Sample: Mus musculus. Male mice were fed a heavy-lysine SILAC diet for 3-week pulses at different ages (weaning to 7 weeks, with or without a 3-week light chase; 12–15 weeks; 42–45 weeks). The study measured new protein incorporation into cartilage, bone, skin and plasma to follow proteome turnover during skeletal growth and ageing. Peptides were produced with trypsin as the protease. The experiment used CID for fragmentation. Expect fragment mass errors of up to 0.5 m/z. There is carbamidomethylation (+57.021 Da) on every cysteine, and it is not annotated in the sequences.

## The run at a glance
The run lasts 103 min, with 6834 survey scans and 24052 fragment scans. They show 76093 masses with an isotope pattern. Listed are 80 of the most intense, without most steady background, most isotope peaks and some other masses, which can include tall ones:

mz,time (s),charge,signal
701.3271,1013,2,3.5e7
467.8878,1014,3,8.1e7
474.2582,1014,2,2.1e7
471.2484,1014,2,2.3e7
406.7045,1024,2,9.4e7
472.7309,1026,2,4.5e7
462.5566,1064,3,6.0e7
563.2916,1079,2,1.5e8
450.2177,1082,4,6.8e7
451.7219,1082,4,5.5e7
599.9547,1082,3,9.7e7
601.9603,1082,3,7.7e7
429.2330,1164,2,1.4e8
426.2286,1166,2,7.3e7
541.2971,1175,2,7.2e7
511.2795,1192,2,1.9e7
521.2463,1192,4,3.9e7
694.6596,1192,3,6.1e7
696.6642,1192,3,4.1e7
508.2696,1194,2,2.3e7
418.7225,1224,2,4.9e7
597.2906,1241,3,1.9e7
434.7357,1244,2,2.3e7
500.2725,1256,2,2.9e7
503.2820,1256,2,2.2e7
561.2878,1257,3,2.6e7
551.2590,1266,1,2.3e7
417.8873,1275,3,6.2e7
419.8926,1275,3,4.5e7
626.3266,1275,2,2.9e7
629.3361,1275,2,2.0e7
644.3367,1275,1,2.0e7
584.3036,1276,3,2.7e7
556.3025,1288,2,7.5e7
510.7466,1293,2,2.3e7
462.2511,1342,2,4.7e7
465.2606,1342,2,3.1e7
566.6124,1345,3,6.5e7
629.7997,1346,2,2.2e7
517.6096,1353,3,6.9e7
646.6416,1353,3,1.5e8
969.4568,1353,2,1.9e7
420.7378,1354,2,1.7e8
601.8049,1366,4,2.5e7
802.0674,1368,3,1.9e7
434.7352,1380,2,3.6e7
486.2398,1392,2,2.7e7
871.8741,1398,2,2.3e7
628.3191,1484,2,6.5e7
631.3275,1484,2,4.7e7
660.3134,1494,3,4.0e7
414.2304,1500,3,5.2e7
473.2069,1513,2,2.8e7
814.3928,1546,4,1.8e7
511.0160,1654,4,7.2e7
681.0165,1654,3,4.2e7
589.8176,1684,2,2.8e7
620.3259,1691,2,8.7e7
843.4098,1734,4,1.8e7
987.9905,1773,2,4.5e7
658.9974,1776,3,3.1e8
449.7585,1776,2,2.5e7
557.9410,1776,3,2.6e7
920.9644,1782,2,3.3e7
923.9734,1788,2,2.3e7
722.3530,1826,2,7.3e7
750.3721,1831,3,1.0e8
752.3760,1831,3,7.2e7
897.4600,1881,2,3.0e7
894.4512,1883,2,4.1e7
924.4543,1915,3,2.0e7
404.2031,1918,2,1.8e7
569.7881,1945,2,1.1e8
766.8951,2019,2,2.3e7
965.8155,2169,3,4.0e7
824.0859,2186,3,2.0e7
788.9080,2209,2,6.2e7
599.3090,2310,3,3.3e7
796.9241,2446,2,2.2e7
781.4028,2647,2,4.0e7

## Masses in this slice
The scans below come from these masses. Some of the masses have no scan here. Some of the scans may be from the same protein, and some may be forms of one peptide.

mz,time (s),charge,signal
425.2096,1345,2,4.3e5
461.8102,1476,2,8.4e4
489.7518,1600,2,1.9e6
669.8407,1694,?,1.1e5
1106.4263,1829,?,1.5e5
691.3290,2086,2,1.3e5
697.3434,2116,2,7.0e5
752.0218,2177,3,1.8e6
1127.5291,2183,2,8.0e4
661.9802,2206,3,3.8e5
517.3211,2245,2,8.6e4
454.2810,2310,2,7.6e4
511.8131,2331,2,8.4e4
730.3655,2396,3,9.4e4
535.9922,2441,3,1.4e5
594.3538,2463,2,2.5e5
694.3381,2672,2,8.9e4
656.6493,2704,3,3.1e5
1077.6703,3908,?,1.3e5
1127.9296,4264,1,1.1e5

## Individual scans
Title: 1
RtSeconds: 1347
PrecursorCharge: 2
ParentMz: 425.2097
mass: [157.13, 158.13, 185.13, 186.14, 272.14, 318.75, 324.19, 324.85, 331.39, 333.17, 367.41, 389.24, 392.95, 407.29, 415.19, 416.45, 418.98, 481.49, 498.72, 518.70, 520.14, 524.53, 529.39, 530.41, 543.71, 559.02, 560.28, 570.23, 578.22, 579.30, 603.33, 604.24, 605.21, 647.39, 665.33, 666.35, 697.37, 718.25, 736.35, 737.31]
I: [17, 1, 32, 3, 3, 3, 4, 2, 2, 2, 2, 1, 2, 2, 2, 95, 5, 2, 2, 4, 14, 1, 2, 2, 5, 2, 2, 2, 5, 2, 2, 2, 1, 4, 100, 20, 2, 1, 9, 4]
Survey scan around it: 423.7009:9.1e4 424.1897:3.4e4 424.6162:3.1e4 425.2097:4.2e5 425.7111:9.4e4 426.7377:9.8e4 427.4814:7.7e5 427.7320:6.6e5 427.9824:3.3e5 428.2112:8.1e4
Top hit: LASYM[+15.9949]DK[+6.0201] - high
From: Keratin, type I cytoskeletal 10 (Krt10, P02535) (or a close relative)
Fragment matches: 157.13 a2; 185.13 b2; 272.14 b3; 324.19 y5-H2O²⁺; 333.17 y5²⁺; 407.29 a4; 415.19 y3; 416.45 parent-H2O²⁺; 578.22 y4; 579.30 y4 iso1; 647.39 y5-H2O; 665.33 y5; 666.35 y5 iso1; 736.35 y6; 737.31 y6 iso1

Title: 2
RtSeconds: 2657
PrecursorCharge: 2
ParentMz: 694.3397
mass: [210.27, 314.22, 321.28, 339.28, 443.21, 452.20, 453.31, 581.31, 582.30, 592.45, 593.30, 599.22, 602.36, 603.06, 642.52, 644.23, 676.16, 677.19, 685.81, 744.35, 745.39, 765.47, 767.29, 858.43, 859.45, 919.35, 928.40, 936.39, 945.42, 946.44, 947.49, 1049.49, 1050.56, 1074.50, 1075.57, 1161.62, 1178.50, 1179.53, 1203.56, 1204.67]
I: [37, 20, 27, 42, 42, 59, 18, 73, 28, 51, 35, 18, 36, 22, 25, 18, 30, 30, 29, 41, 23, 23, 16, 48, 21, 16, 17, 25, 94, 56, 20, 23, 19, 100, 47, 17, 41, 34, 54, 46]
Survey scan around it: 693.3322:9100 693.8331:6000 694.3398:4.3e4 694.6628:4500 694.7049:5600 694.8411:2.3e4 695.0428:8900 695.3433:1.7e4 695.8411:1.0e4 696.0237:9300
Top hit: ALEESNYELEGK[+6.0201] - high
From: Keratin, type I cytoskeletal 10 (Krt10, P02535) (or a close relative)
Fragment matches: 210.27 y2; 314.22 b3; 339.28 y3; 443.21 b4; 452.20 y4; 453.31 y4 iso1; 581.31 y5; 582.30 y5 iso1; 602.36 y10²⁺; 644.23 b6; 744.35 y6; 745.39 y6 iso1; 858.43 y7; 859.45 y7 iso1; 919.35 b8-NH3; 928.40 y8-NH3; 936.39 b8; 945.42 y8; 946.44 y8 iso1; 1049.49 b9; 1050.56 b9 iso1; 1074.50 y9; 1075.57 y9 iso1; 1178.50 b10; 1179.53 b10 iso1; 1203.56 y10; 1204.67 y10 iso1

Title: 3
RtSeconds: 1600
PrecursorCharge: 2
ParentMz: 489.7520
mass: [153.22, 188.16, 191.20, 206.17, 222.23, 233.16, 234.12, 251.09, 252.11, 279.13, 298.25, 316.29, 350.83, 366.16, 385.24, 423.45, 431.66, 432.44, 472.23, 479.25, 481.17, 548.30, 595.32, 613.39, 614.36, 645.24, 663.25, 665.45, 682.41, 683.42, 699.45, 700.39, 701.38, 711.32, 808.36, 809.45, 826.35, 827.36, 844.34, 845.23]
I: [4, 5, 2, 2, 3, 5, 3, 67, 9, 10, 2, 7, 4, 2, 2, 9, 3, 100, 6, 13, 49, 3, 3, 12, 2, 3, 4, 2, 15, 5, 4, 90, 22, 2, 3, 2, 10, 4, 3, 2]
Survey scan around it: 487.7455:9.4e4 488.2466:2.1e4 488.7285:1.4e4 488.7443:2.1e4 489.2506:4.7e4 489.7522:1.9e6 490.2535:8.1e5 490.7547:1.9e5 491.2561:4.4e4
Top hit: DYSK[+6.0201]YYK[+6.0201] - high
From: Keratin, type I cytoskeletal 10 (Krt10, P02535) (or a close relative)
Fragment matches: 153.22 y1; 251.09 a2; 279.13 b2; 316.29 y2; 350.83 y5²⁺; 366.16 b3; 423.45 y6-H2O²⁺; 432.44 y6²⁺; 472.23 a4; 479.25 y3; 481.17 parent-H2O²⁺; 595.32 y4-H2O; 613.39 y4; 614.36 y4 iso1; 645.24 b5-H2O; 663.25 b5; 682.41 y5-H2O; 700.39 y5; 701.38 y5 iso1; 808.36 b6-H2O; 826.35 b6; 827.36 b6 iso1

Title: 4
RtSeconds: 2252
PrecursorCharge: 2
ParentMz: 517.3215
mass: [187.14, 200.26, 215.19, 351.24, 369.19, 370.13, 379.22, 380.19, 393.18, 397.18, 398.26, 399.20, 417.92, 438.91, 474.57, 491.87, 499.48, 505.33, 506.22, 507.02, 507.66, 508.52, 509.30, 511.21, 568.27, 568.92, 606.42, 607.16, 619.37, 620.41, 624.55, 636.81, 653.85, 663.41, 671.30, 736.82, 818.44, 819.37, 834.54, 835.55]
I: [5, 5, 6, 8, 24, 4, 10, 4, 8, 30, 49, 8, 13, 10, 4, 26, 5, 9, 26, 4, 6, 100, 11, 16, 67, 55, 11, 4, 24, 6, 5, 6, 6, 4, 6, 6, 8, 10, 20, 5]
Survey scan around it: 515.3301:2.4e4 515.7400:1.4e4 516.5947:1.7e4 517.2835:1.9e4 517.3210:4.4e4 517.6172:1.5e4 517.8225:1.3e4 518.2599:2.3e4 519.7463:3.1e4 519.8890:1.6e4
Top hit: QAPLLIGSTK[+6.0201] - high
From: Fatty acid synthase (Fasn, P19096)
Fragment matches: 200.26 b2; 369.19 y7²⁺; 393.18 b4-NH3; 398.26 y4; 399.20 y4 iso1; 417.92 y8²⁺; 505.33 b5-H2O; 506.22 b5-NH3; 508.52 parent-H2O²⁺; 511.21 y5; 606.42 y6-H2O; 619.37 b6-NH3; 620.41 b6-NH3 iso1; 624.55 y6; 834.54 y8; 835.55 y8 iso1

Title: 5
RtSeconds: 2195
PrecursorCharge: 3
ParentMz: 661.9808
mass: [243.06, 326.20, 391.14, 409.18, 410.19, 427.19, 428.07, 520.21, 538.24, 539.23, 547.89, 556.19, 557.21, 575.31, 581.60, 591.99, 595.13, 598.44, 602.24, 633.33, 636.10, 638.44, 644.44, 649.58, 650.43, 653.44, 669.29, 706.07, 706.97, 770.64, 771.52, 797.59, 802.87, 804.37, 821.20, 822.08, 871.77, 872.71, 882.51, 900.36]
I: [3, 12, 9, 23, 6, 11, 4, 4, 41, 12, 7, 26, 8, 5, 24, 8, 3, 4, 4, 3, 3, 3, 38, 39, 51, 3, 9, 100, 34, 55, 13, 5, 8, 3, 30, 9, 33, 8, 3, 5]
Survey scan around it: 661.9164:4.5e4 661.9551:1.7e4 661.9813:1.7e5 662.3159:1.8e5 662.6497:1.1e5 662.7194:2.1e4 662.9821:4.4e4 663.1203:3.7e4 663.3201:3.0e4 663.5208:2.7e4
Top hit: ELTTEIDSNIEQM[+15.9949]SSHK[+6.0201] - fairly high
From: Keratin, type I cytoskeletal 10 (Krt10, P02535) (or a close relative)
Fragment matches: 243.06 b2; 326.20 b3-H2O; 427.19 b4-H2O; 428.07 b4-H2O iso1; 556.19 b5-H2O; 557.21 b5-H2O iso1; 581.60 y15³⁺; 591.99 y10²⁺; 649.58 y11²⁺; 669.29 b6-H2O; 706.07 y12²⁺; 770.64 y13²⁺; 804.37 b14²⁺; 821.20 y14²⁺; 871.77 y15²⁺

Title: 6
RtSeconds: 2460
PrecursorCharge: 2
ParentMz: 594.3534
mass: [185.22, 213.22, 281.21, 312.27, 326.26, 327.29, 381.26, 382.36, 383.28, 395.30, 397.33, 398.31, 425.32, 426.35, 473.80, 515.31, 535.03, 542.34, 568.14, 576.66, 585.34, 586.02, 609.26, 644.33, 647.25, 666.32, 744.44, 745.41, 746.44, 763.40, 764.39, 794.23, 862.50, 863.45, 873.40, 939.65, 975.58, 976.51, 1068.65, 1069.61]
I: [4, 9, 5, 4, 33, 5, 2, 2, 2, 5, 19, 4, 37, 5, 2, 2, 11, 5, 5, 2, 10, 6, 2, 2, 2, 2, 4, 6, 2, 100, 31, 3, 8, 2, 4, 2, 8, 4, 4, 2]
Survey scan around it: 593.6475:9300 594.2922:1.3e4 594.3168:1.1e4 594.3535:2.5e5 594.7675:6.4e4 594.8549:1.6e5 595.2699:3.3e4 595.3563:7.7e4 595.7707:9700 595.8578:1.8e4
Top hit: VLLVPGPEK[+6.0201]ET - high
From: Synaptic vesicle membrane protein VAT-1 homolog (Vat1, Q62465)
Fragment matches: 185.22 a2; 213.22 b2; 326.26 b3; 383.28 y3; 397.33 a4; 425.32 b4; 426.35 b4 iso1; 535.03 b10²⁺; 585.34 parent-H2O²⁺; 609.26 y5; 666.32 y6; 745.41 y7-H2O; 763.40 y7; 764.39 y7 iso1; 862.50 y8; 863.45 y8 iso1; 939.65 b9; 975.58 y9; 976.51 y9 iso1; 1068.65 b10; 1069.61 b10 iso1

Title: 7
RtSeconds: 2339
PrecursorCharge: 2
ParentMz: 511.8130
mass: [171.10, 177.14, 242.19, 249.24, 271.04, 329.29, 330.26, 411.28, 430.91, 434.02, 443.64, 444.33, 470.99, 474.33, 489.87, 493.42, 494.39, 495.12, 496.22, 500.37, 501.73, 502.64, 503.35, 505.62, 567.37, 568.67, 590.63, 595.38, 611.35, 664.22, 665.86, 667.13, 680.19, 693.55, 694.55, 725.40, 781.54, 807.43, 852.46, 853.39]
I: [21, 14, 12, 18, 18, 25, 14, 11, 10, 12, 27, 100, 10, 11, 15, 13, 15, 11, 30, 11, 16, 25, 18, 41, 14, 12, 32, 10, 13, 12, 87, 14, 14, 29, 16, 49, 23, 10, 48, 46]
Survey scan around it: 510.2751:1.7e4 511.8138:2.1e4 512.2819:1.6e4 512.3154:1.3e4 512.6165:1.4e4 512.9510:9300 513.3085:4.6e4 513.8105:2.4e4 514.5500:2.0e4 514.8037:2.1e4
Top hit: VAASVDLITK[+6.0201] - medium
From: Fatty acid synthase (Fasn, P19096), if the peptide is right
Fragment matches: 171.10 b2; 242.19 b3; 329.29 b4; 595.38 y5; 781.54 y7; 852.46 y8

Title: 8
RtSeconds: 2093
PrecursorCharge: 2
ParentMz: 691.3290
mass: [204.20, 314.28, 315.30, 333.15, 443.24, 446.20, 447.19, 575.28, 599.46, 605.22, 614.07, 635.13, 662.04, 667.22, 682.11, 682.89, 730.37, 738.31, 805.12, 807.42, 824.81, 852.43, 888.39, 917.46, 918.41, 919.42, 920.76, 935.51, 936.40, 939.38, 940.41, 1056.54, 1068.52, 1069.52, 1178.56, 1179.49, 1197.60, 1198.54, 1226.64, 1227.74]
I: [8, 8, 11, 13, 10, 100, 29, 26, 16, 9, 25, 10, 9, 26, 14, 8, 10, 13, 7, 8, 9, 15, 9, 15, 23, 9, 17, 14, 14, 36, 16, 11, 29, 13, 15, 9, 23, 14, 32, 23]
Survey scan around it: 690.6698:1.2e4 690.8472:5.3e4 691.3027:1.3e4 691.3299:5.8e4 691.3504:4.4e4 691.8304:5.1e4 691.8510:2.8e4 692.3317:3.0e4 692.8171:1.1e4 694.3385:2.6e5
Against scan 2, this peptide measures about 6.02 Da lighter. The peaks in common include that scan's b3, b4, b8 and b10. Shifted by that mass: that scan's y2 to 204.20, y3 to 333.15, y4 to 446.20, y5 to 575.28, y6 to 738.31.
Top hit: ALEESNYELEGK - high
From: Keratin, type I cytoskeletal 10 (Krt10, P02535) (or a close relative)
Fragment matches: 204.20 y2; 314.28 b3; 333.15 y3; 443.24 b4; 446.20 y4; 447.19 y4 iso1; 575.28 y5; 599.46 y10²⁺; 682.11 parent-H2O²⁺; 738.31 y6; 807.42 b7; 852.43 y7; 918.41 b8-H2O; 919.42 b8-H2O iso1; 936.40 b8; 939.38 y8; 940.41 y8 iso1; 1068.52 y9; 1069.52 y9 iso1; 1178.56 b10; 1197.60 y10; 1198.54 y10 iso1

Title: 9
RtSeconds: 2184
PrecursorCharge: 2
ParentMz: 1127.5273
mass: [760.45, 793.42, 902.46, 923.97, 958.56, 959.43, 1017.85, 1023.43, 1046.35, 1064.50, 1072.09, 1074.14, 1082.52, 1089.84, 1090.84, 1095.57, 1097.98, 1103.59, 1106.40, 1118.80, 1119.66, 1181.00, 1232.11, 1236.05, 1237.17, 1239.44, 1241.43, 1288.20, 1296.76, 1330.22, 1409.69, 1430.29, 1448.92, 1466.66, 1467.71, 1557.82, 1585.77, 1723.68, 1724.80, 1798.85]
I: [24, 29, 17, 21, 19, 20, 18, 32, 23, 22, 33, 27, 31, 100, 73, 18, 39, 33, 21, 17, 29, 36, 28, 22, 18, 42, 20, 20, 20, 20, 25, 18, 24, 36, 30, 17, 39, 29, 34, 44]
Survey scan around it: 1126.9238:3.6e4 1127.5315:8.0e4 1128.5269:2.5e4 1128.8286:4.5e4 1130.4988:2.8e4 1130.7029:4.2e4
Top hit: VSSTRGSLGGGYSSGGFSGGSFSR - fairly high
From: Keratin, type I cytoskeletal 10 (Krt10, P02535) (or a close relative)
Fragment matches: 760.45 a8; 902.46 b10; 958.56 y10; 959.43 b11; 1118.80 parent-H2O²⁺; 1296.76 b14; 1409.69 y15; 1466.66 y16; 1467.71 y16 iso1; 1557.82 b17; 1723.68 y19; 1724.80 y19 iso1

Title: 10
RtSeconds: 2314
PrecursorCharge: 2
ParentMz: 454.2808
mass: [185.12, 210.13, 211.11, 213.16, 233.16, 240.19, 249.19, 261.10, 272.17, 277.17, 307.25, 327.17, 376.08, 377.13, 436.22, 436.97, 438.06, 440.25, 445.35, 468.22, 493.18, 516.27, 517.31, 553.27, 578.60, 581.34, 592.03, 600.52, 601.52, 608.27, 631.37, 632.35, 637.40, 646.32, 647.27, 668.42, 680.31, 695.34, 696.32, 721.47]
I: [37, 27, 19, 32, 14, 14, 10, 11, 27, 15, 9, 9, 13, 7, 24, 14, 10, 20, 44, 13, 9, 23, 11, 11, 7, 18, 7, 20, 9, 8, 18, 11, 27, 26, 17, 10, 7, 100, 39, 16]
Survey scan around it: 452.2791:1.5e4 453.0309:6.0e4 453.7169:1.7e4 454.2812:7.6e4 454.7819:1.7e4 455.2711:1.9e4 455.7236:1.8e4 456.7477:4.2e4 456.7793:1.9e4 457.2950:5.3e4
Top hit: VINLIDSK[+6.0201] - high
From: Aldehyde dehydrogenase, dimeric NADP-preferring (Aldh3a1, P47739)
Fragment matches: 185.12 a2; 213.16 b2; 240.19 y2; 327.17 b3; 440.25 b4; 445.35 parent-H2O²⁺; 468.22 y4; 553.27 b5; 581.34 y5; 668.42 b6; 695.34 y6; 696.32 y6 iso1

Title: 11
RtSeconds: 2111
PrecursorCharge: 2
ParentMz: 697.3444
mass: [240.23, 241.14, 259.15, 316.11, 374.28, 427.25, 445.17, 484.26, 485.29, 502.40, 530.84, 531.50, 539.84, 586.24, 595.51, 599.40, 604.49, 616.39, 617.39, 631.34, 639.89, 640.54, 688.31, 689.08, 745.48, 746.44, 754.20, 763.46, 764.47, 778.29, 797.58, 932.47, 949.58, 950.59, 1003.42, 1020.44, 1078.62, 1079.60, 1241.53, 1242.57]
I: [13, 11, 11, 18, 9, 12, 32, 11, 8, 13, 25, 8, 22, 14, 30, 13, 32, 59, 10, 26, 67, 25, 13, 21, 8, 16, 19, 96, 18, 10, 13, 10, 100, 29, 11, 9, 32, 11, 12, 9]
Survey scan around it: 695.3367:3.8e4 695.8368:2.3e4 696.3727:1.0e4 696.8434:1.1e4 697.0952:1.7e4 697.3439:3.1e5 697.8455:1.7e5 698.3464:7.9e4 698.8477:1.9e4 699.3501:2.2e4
Top hit: DAEEWFNQK[+6.0201]SK[+6.0201] - high
From: Keratin, type I cytoskeletal 10 (Krt10, P02535) (or a close relative)
Fragment matches: 240.23 y2; 316.11 b3; 374.28 y3; 427.25 b4-H2O; 445.17 b4; 484.26 y4-H2O; 502.40 y4; 530.84 y8-H2O²⁺; 539.84 y8²⁺; 595.51 y9-H2O²⁺; 599.40 y5-NH3; 604.49 y9²⁺; 616.39 y5; 617.39 y5 iso1; 631.34 b5; 639.89 y10²⁺; 688.31 parent-H2O²⁺; 745.48 y6-H2O; 746.44 y6-NH3; 763.46 y6; 764.47 y6 iso1; 778.29 b6; 932.47 y7-NH3; 949.58 y7; 950.59 y7 iso1; 1003.42 b8-NH3; 1020.44 b8; 1078.62 y8; 1079.60 y8 iso1; 1241.53 b10; 1242.57 b10 iso1

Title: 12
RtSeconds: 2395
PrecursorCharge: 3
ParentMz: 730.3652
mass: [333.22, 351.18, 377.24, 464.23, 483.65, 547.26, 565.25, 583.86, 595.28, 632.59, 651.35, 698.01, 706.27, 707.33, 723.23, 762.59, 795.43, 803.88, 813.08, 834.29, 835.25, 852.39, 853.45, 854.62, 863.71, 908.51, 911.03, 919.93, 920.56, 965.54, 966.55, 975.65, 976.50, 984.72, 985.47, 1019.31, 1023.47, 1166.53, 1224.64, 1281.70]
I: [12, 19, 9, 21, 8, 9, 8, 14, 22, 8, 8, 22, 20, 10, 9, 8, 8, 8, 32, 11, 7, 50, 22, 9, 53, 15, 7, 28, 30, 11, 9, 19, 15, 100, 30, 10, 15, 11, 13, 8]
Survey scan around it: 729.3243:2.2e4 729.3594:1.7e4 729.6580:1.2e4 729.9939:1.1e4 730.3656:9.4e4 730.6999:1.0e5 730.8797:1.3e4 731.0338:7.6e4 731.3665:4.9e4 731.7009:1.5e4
Top hit: SK[+6.0201]ELTTEIDSNIEQMSSHK[+6.0201] - high
From: Keratin, type I cytoskeletal 10 (Krt10, P02535) (or a close relative)
Fragment matches: 333.22 b3-H2O; 351.18 b3; 377.24 y3; 464.23 y4 or b4; 483.65 y8²⁺; 565.25 b5; 583.86 y10²⁺; 595.28 y5; 698.01 y12²⁺; 706.27 y6-NH3; 707.33 y6-NH3 iso1; 723.23 y6; 762.59 y13²⁺; 795.43 b7; 803.88 y14-H2O²⁺; 813.08 y14²⁺; 834.29 y7-H2O; 835.25 y7-H2O iso1; 852.39 y7; 853.45 y7 iso1; 863.71 y15²⁺ or b15²⁺; 908.51 b8; 911.03 y16-H2O²⁺; 919.93 y16²⁺; 965.54 y8; 975.65 y17-H2O²⁺; 984.72 y17²⁺; 1019.31 b18²⁺; 1023.47 b9; 1166.53 y10; 1224.64 b11; 1281.70 y11

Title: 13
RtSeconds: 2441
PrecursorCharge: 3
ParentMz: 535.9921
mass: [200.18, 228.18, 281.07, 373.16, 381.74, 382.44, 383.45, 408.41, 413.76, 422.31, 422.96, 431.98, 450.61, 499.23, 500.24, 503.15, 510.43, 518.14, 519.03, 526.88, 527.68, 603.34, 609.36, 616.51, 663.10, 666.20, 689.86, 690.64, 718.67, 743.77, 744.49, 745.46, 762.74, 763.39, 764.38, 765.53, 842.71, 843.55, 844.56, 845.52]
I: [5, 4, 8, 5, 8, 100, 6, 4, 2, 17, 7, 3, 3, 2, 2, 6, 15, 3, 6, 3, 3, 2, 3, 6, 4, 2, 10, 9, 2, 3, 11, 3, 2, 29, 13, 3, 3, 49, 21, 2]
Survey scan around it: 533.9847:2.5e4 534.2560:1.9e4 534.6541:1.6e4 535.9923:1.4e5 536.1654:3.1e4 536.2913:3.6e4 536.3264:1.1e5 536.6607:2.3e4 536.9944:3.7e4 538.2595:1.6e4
Compared with scan 6, this peptide measures about 418.26 Da heavier. The peaks in common include scan 6's y5 and y7. Moved by the same mass: that scan's b3 to 744.49 (b7 here), b4 to 843.55 (b8 here).
Top hit: NIGK[+6.0201]VLLVPGPEK[+6.0201]ET - high
From: Synaptic vesicle membrane protein VAT-1 homolog (Vat1, Q62465)
Fragment matches: 200.18 a2; 228.18 b2; 382.44 y7²⁺; 422.31 b8²⁺; 431.98 y8²⁺; 609.36 y5; 689.86 y13²⁺; 744.49 b7; 745.46 b7 iso1; 763.39 y7; 764.38 y7 iso1; 843.55 b8; 844.56 b8 iso1

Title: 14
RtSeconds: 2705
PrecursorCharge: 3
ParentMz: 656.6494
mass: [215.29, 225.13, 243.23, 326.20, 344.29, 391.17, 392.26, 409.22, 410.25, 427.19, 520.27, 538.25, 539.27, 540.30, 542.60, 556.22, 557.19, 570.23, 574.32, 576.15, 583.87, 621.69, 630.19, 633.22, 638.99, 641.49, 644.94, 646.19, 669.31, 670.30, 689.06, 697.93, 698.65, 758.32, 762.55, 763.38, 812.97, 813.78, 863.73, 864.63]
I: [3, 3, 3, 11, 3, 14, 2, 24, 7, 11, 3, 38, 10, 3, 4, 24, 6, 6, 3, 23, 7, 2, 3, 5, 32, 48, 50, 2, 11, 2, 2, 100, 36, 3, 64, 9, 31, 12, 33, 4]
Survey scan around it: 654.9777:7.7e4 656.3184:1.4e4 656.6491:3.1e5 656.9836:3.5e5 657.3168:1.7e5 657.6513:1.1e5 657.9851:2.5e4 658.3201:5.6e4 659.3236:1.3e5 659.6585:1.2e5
Against scan 5, this peptide measures about 15.99 Da lighter. Recurring here: scan 5's b2. Shifted by that mass, divided by the ion's charge: scan 5's y10²⁺ to 583.87, y11²⁺ to 641.49, y12²⁺ to 697.93, y13²⁺ to 762.55, y14²⁺ to 812.97.
Top hit: ELTTEIDSNIEQMSSHK[+6.0201] - high
From: Keratin, type I cytoskeletal 10 (Krt10, P02535) (or a close relative)
Fragment matches: 225.13 b2-H2O; 243.23 b2; 326.20 b3-H2O; 344.29 b3; 427.19 b4-H2O or y7²⁺; 556.22 b5-H2O; 557.19 b5-H2O iso1; 574.32 b5; 576.15 y15³⁺; 583.87 y10²⁺; 641.49 y11²⁺; 669.31 b6-H2O; 670.30 b6-H2O iso1; 697.93 y12²⁺; 762.55 y13²⁺; 812.97 y14²⁺; 863.73 y15²⁺

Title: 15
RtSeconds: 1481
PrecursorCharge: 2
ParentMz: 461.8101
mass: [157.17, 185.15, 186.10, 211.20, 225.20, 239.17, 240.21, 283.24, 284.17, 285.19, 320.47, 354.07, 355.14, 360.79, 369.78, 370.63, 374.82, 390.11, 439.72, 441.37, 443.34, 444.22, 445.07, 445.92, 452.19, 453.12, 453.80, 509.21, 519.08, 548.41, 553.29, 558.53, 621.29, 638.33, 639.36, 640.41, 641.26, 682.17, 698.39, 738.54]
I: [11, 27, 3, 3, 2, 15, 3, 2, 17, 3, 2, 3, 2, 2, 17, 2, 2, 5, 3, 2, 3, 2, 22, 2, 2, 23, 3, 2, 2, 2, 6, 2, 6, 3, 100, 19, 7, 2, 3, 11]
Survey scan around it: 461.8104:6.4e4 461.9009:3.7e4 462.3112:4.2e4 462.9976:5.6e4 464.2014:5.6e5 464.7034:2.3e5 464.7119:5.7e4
Top hit: ALVPTPGK[+6.0201]K[+6.0201] - low
From: Nucleolin (Ncl, P09405), if the peptide is right
Fragment matches: 157.17 a2; 185.15 b2; 284.17 b3; 369.78 y7²⁺; 441.37 y4; 453.12 parent-H2O²⁺; 621.29 y6-H2O; 639.36 y6; 640.41 y6 iso1; 738.54 y7

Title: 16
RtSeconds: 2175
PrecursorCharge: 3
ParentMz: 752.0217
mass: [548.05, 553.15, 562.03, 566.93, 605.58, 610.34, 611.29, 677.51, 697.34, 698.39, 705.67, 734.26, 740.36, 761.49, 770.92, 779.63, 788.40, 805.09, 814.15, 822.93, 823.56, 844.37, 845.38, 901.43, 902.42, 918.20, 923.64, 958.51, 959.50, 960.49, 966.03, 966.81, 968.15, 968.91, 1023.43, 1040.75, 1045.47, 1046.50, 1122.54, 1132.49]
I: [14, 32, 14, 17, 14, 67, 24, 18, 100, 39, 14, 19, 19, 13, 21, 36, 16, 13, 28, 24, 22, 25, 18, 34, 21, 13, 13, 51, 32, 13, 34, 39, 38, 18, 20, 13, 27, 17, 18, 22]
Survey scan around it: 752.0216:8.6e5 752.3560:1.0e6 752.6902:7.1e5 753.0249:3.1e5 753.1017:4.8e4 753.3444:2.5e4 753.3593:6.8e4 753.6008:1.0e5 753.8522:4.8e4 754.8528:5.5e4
Top hit: VSSTRGSLGGGYSSGGFSGGSFSR - high
From: Keratin, type I cytoskeletal 10 (Krt10, P02535) (or a close relative)
Fragment matches: 553.15 y5; 562.03 b12²⁺; 566.93 y12²⁺; 605.58 b13²⁺; 610.34 y6; 611.29 y6 iso1; 677.51 b15²⁺; 697.34 y7; 698.39 y7 iso1; 705.67 y15²⁺ or b16²⁺; 779.63 b17²⁺; 788.40 b8; 822.93 b18²⁺; 844.37 y8; 901.43 y9; 923.64 b21²⁺; 958.51 y10; 1040.75 b23²⁺; 1045.47 y11; 1046.50 y11 iso1; 1122.54 b12; 1132.49 y12

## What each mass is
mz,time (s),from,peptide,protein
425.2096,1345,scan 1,LASYM[+15.9949]DK[+6.0201],Krt10 (or a close relative)
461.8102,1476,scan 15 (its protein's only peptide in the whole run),ALVPTPGK[+6.0201]K[+6.0201] (only a guess),"Ncl, if the peptide is right (rests on one peptide)"
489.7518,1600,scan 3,DYSK[+6.0201]YYK[+6.0201],Krt10 (or a close relative)
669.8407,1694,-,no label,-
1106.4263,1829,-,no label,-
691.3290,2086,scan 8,ALEESNYELEGK,Krt10 (or a close relative)
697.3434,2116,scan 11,DAEEWFNQK[+6.0201]SK[+6.0201],Krt10 (or a close relative)
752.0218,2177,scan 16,VSSTRGSLGGGYSSGGFSGGSFSR,Krt10 (or a close relative)
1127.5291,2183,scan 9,VSSTRGSLGGGYSSGGFSGGSFSR,Krt10 (or a close relative)
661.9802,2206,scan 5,ELTTEIDSNIEQM[+15.9949]SSHK[+6.0201],Krt10 (or a close relative)
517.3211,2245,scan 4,QAPLLIGSTK[+6.0201],Fasn
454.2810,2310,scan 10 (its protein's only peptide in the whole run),VINLIDSK[+6.0201],Aldh3a1 (rests on one peptide)
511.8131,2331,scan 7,VAASVDLITK[+6.0201] (uncertain),"Fasn, if the peptide is right"
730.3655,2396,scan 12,SK[+6.0201]ELTTEIDSNIEQMSSHK[+6.0201],Krt10 (or a close relative)
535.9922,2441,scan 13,NIGK[+6.0201]VLLVPGPEK[+6.0201]ET,Vat1
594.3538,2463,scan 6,VLLVPGPEK[+6.0201]ET,Vat1
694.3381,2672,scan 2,ALEESNYELEGK[+6.0201],Krt10 (or a close relative)
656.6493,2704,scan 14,ELTTEIDSNIEQMSSHK[+6.0201],Krt10 (or a close relative)
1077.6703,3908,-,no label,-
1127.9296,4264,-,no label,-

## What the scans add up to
- Scans 1, 2, 3, 5, 8, 9, 11, 12, 14 and 16: 7 peptides of Keratin, type I cytoskeletal 10 (Krt10, P02535). These scans cover residues 28-51, 155-161, 164-175, 193-199 and 333-360 of its 570 residues.
- Scans 6 and 13: 2 peptides of Synaptic vesicle membrane protein VAT-1 homolog (Vat1, Q62465). These scans cover residues 392-406 of its 406 residues.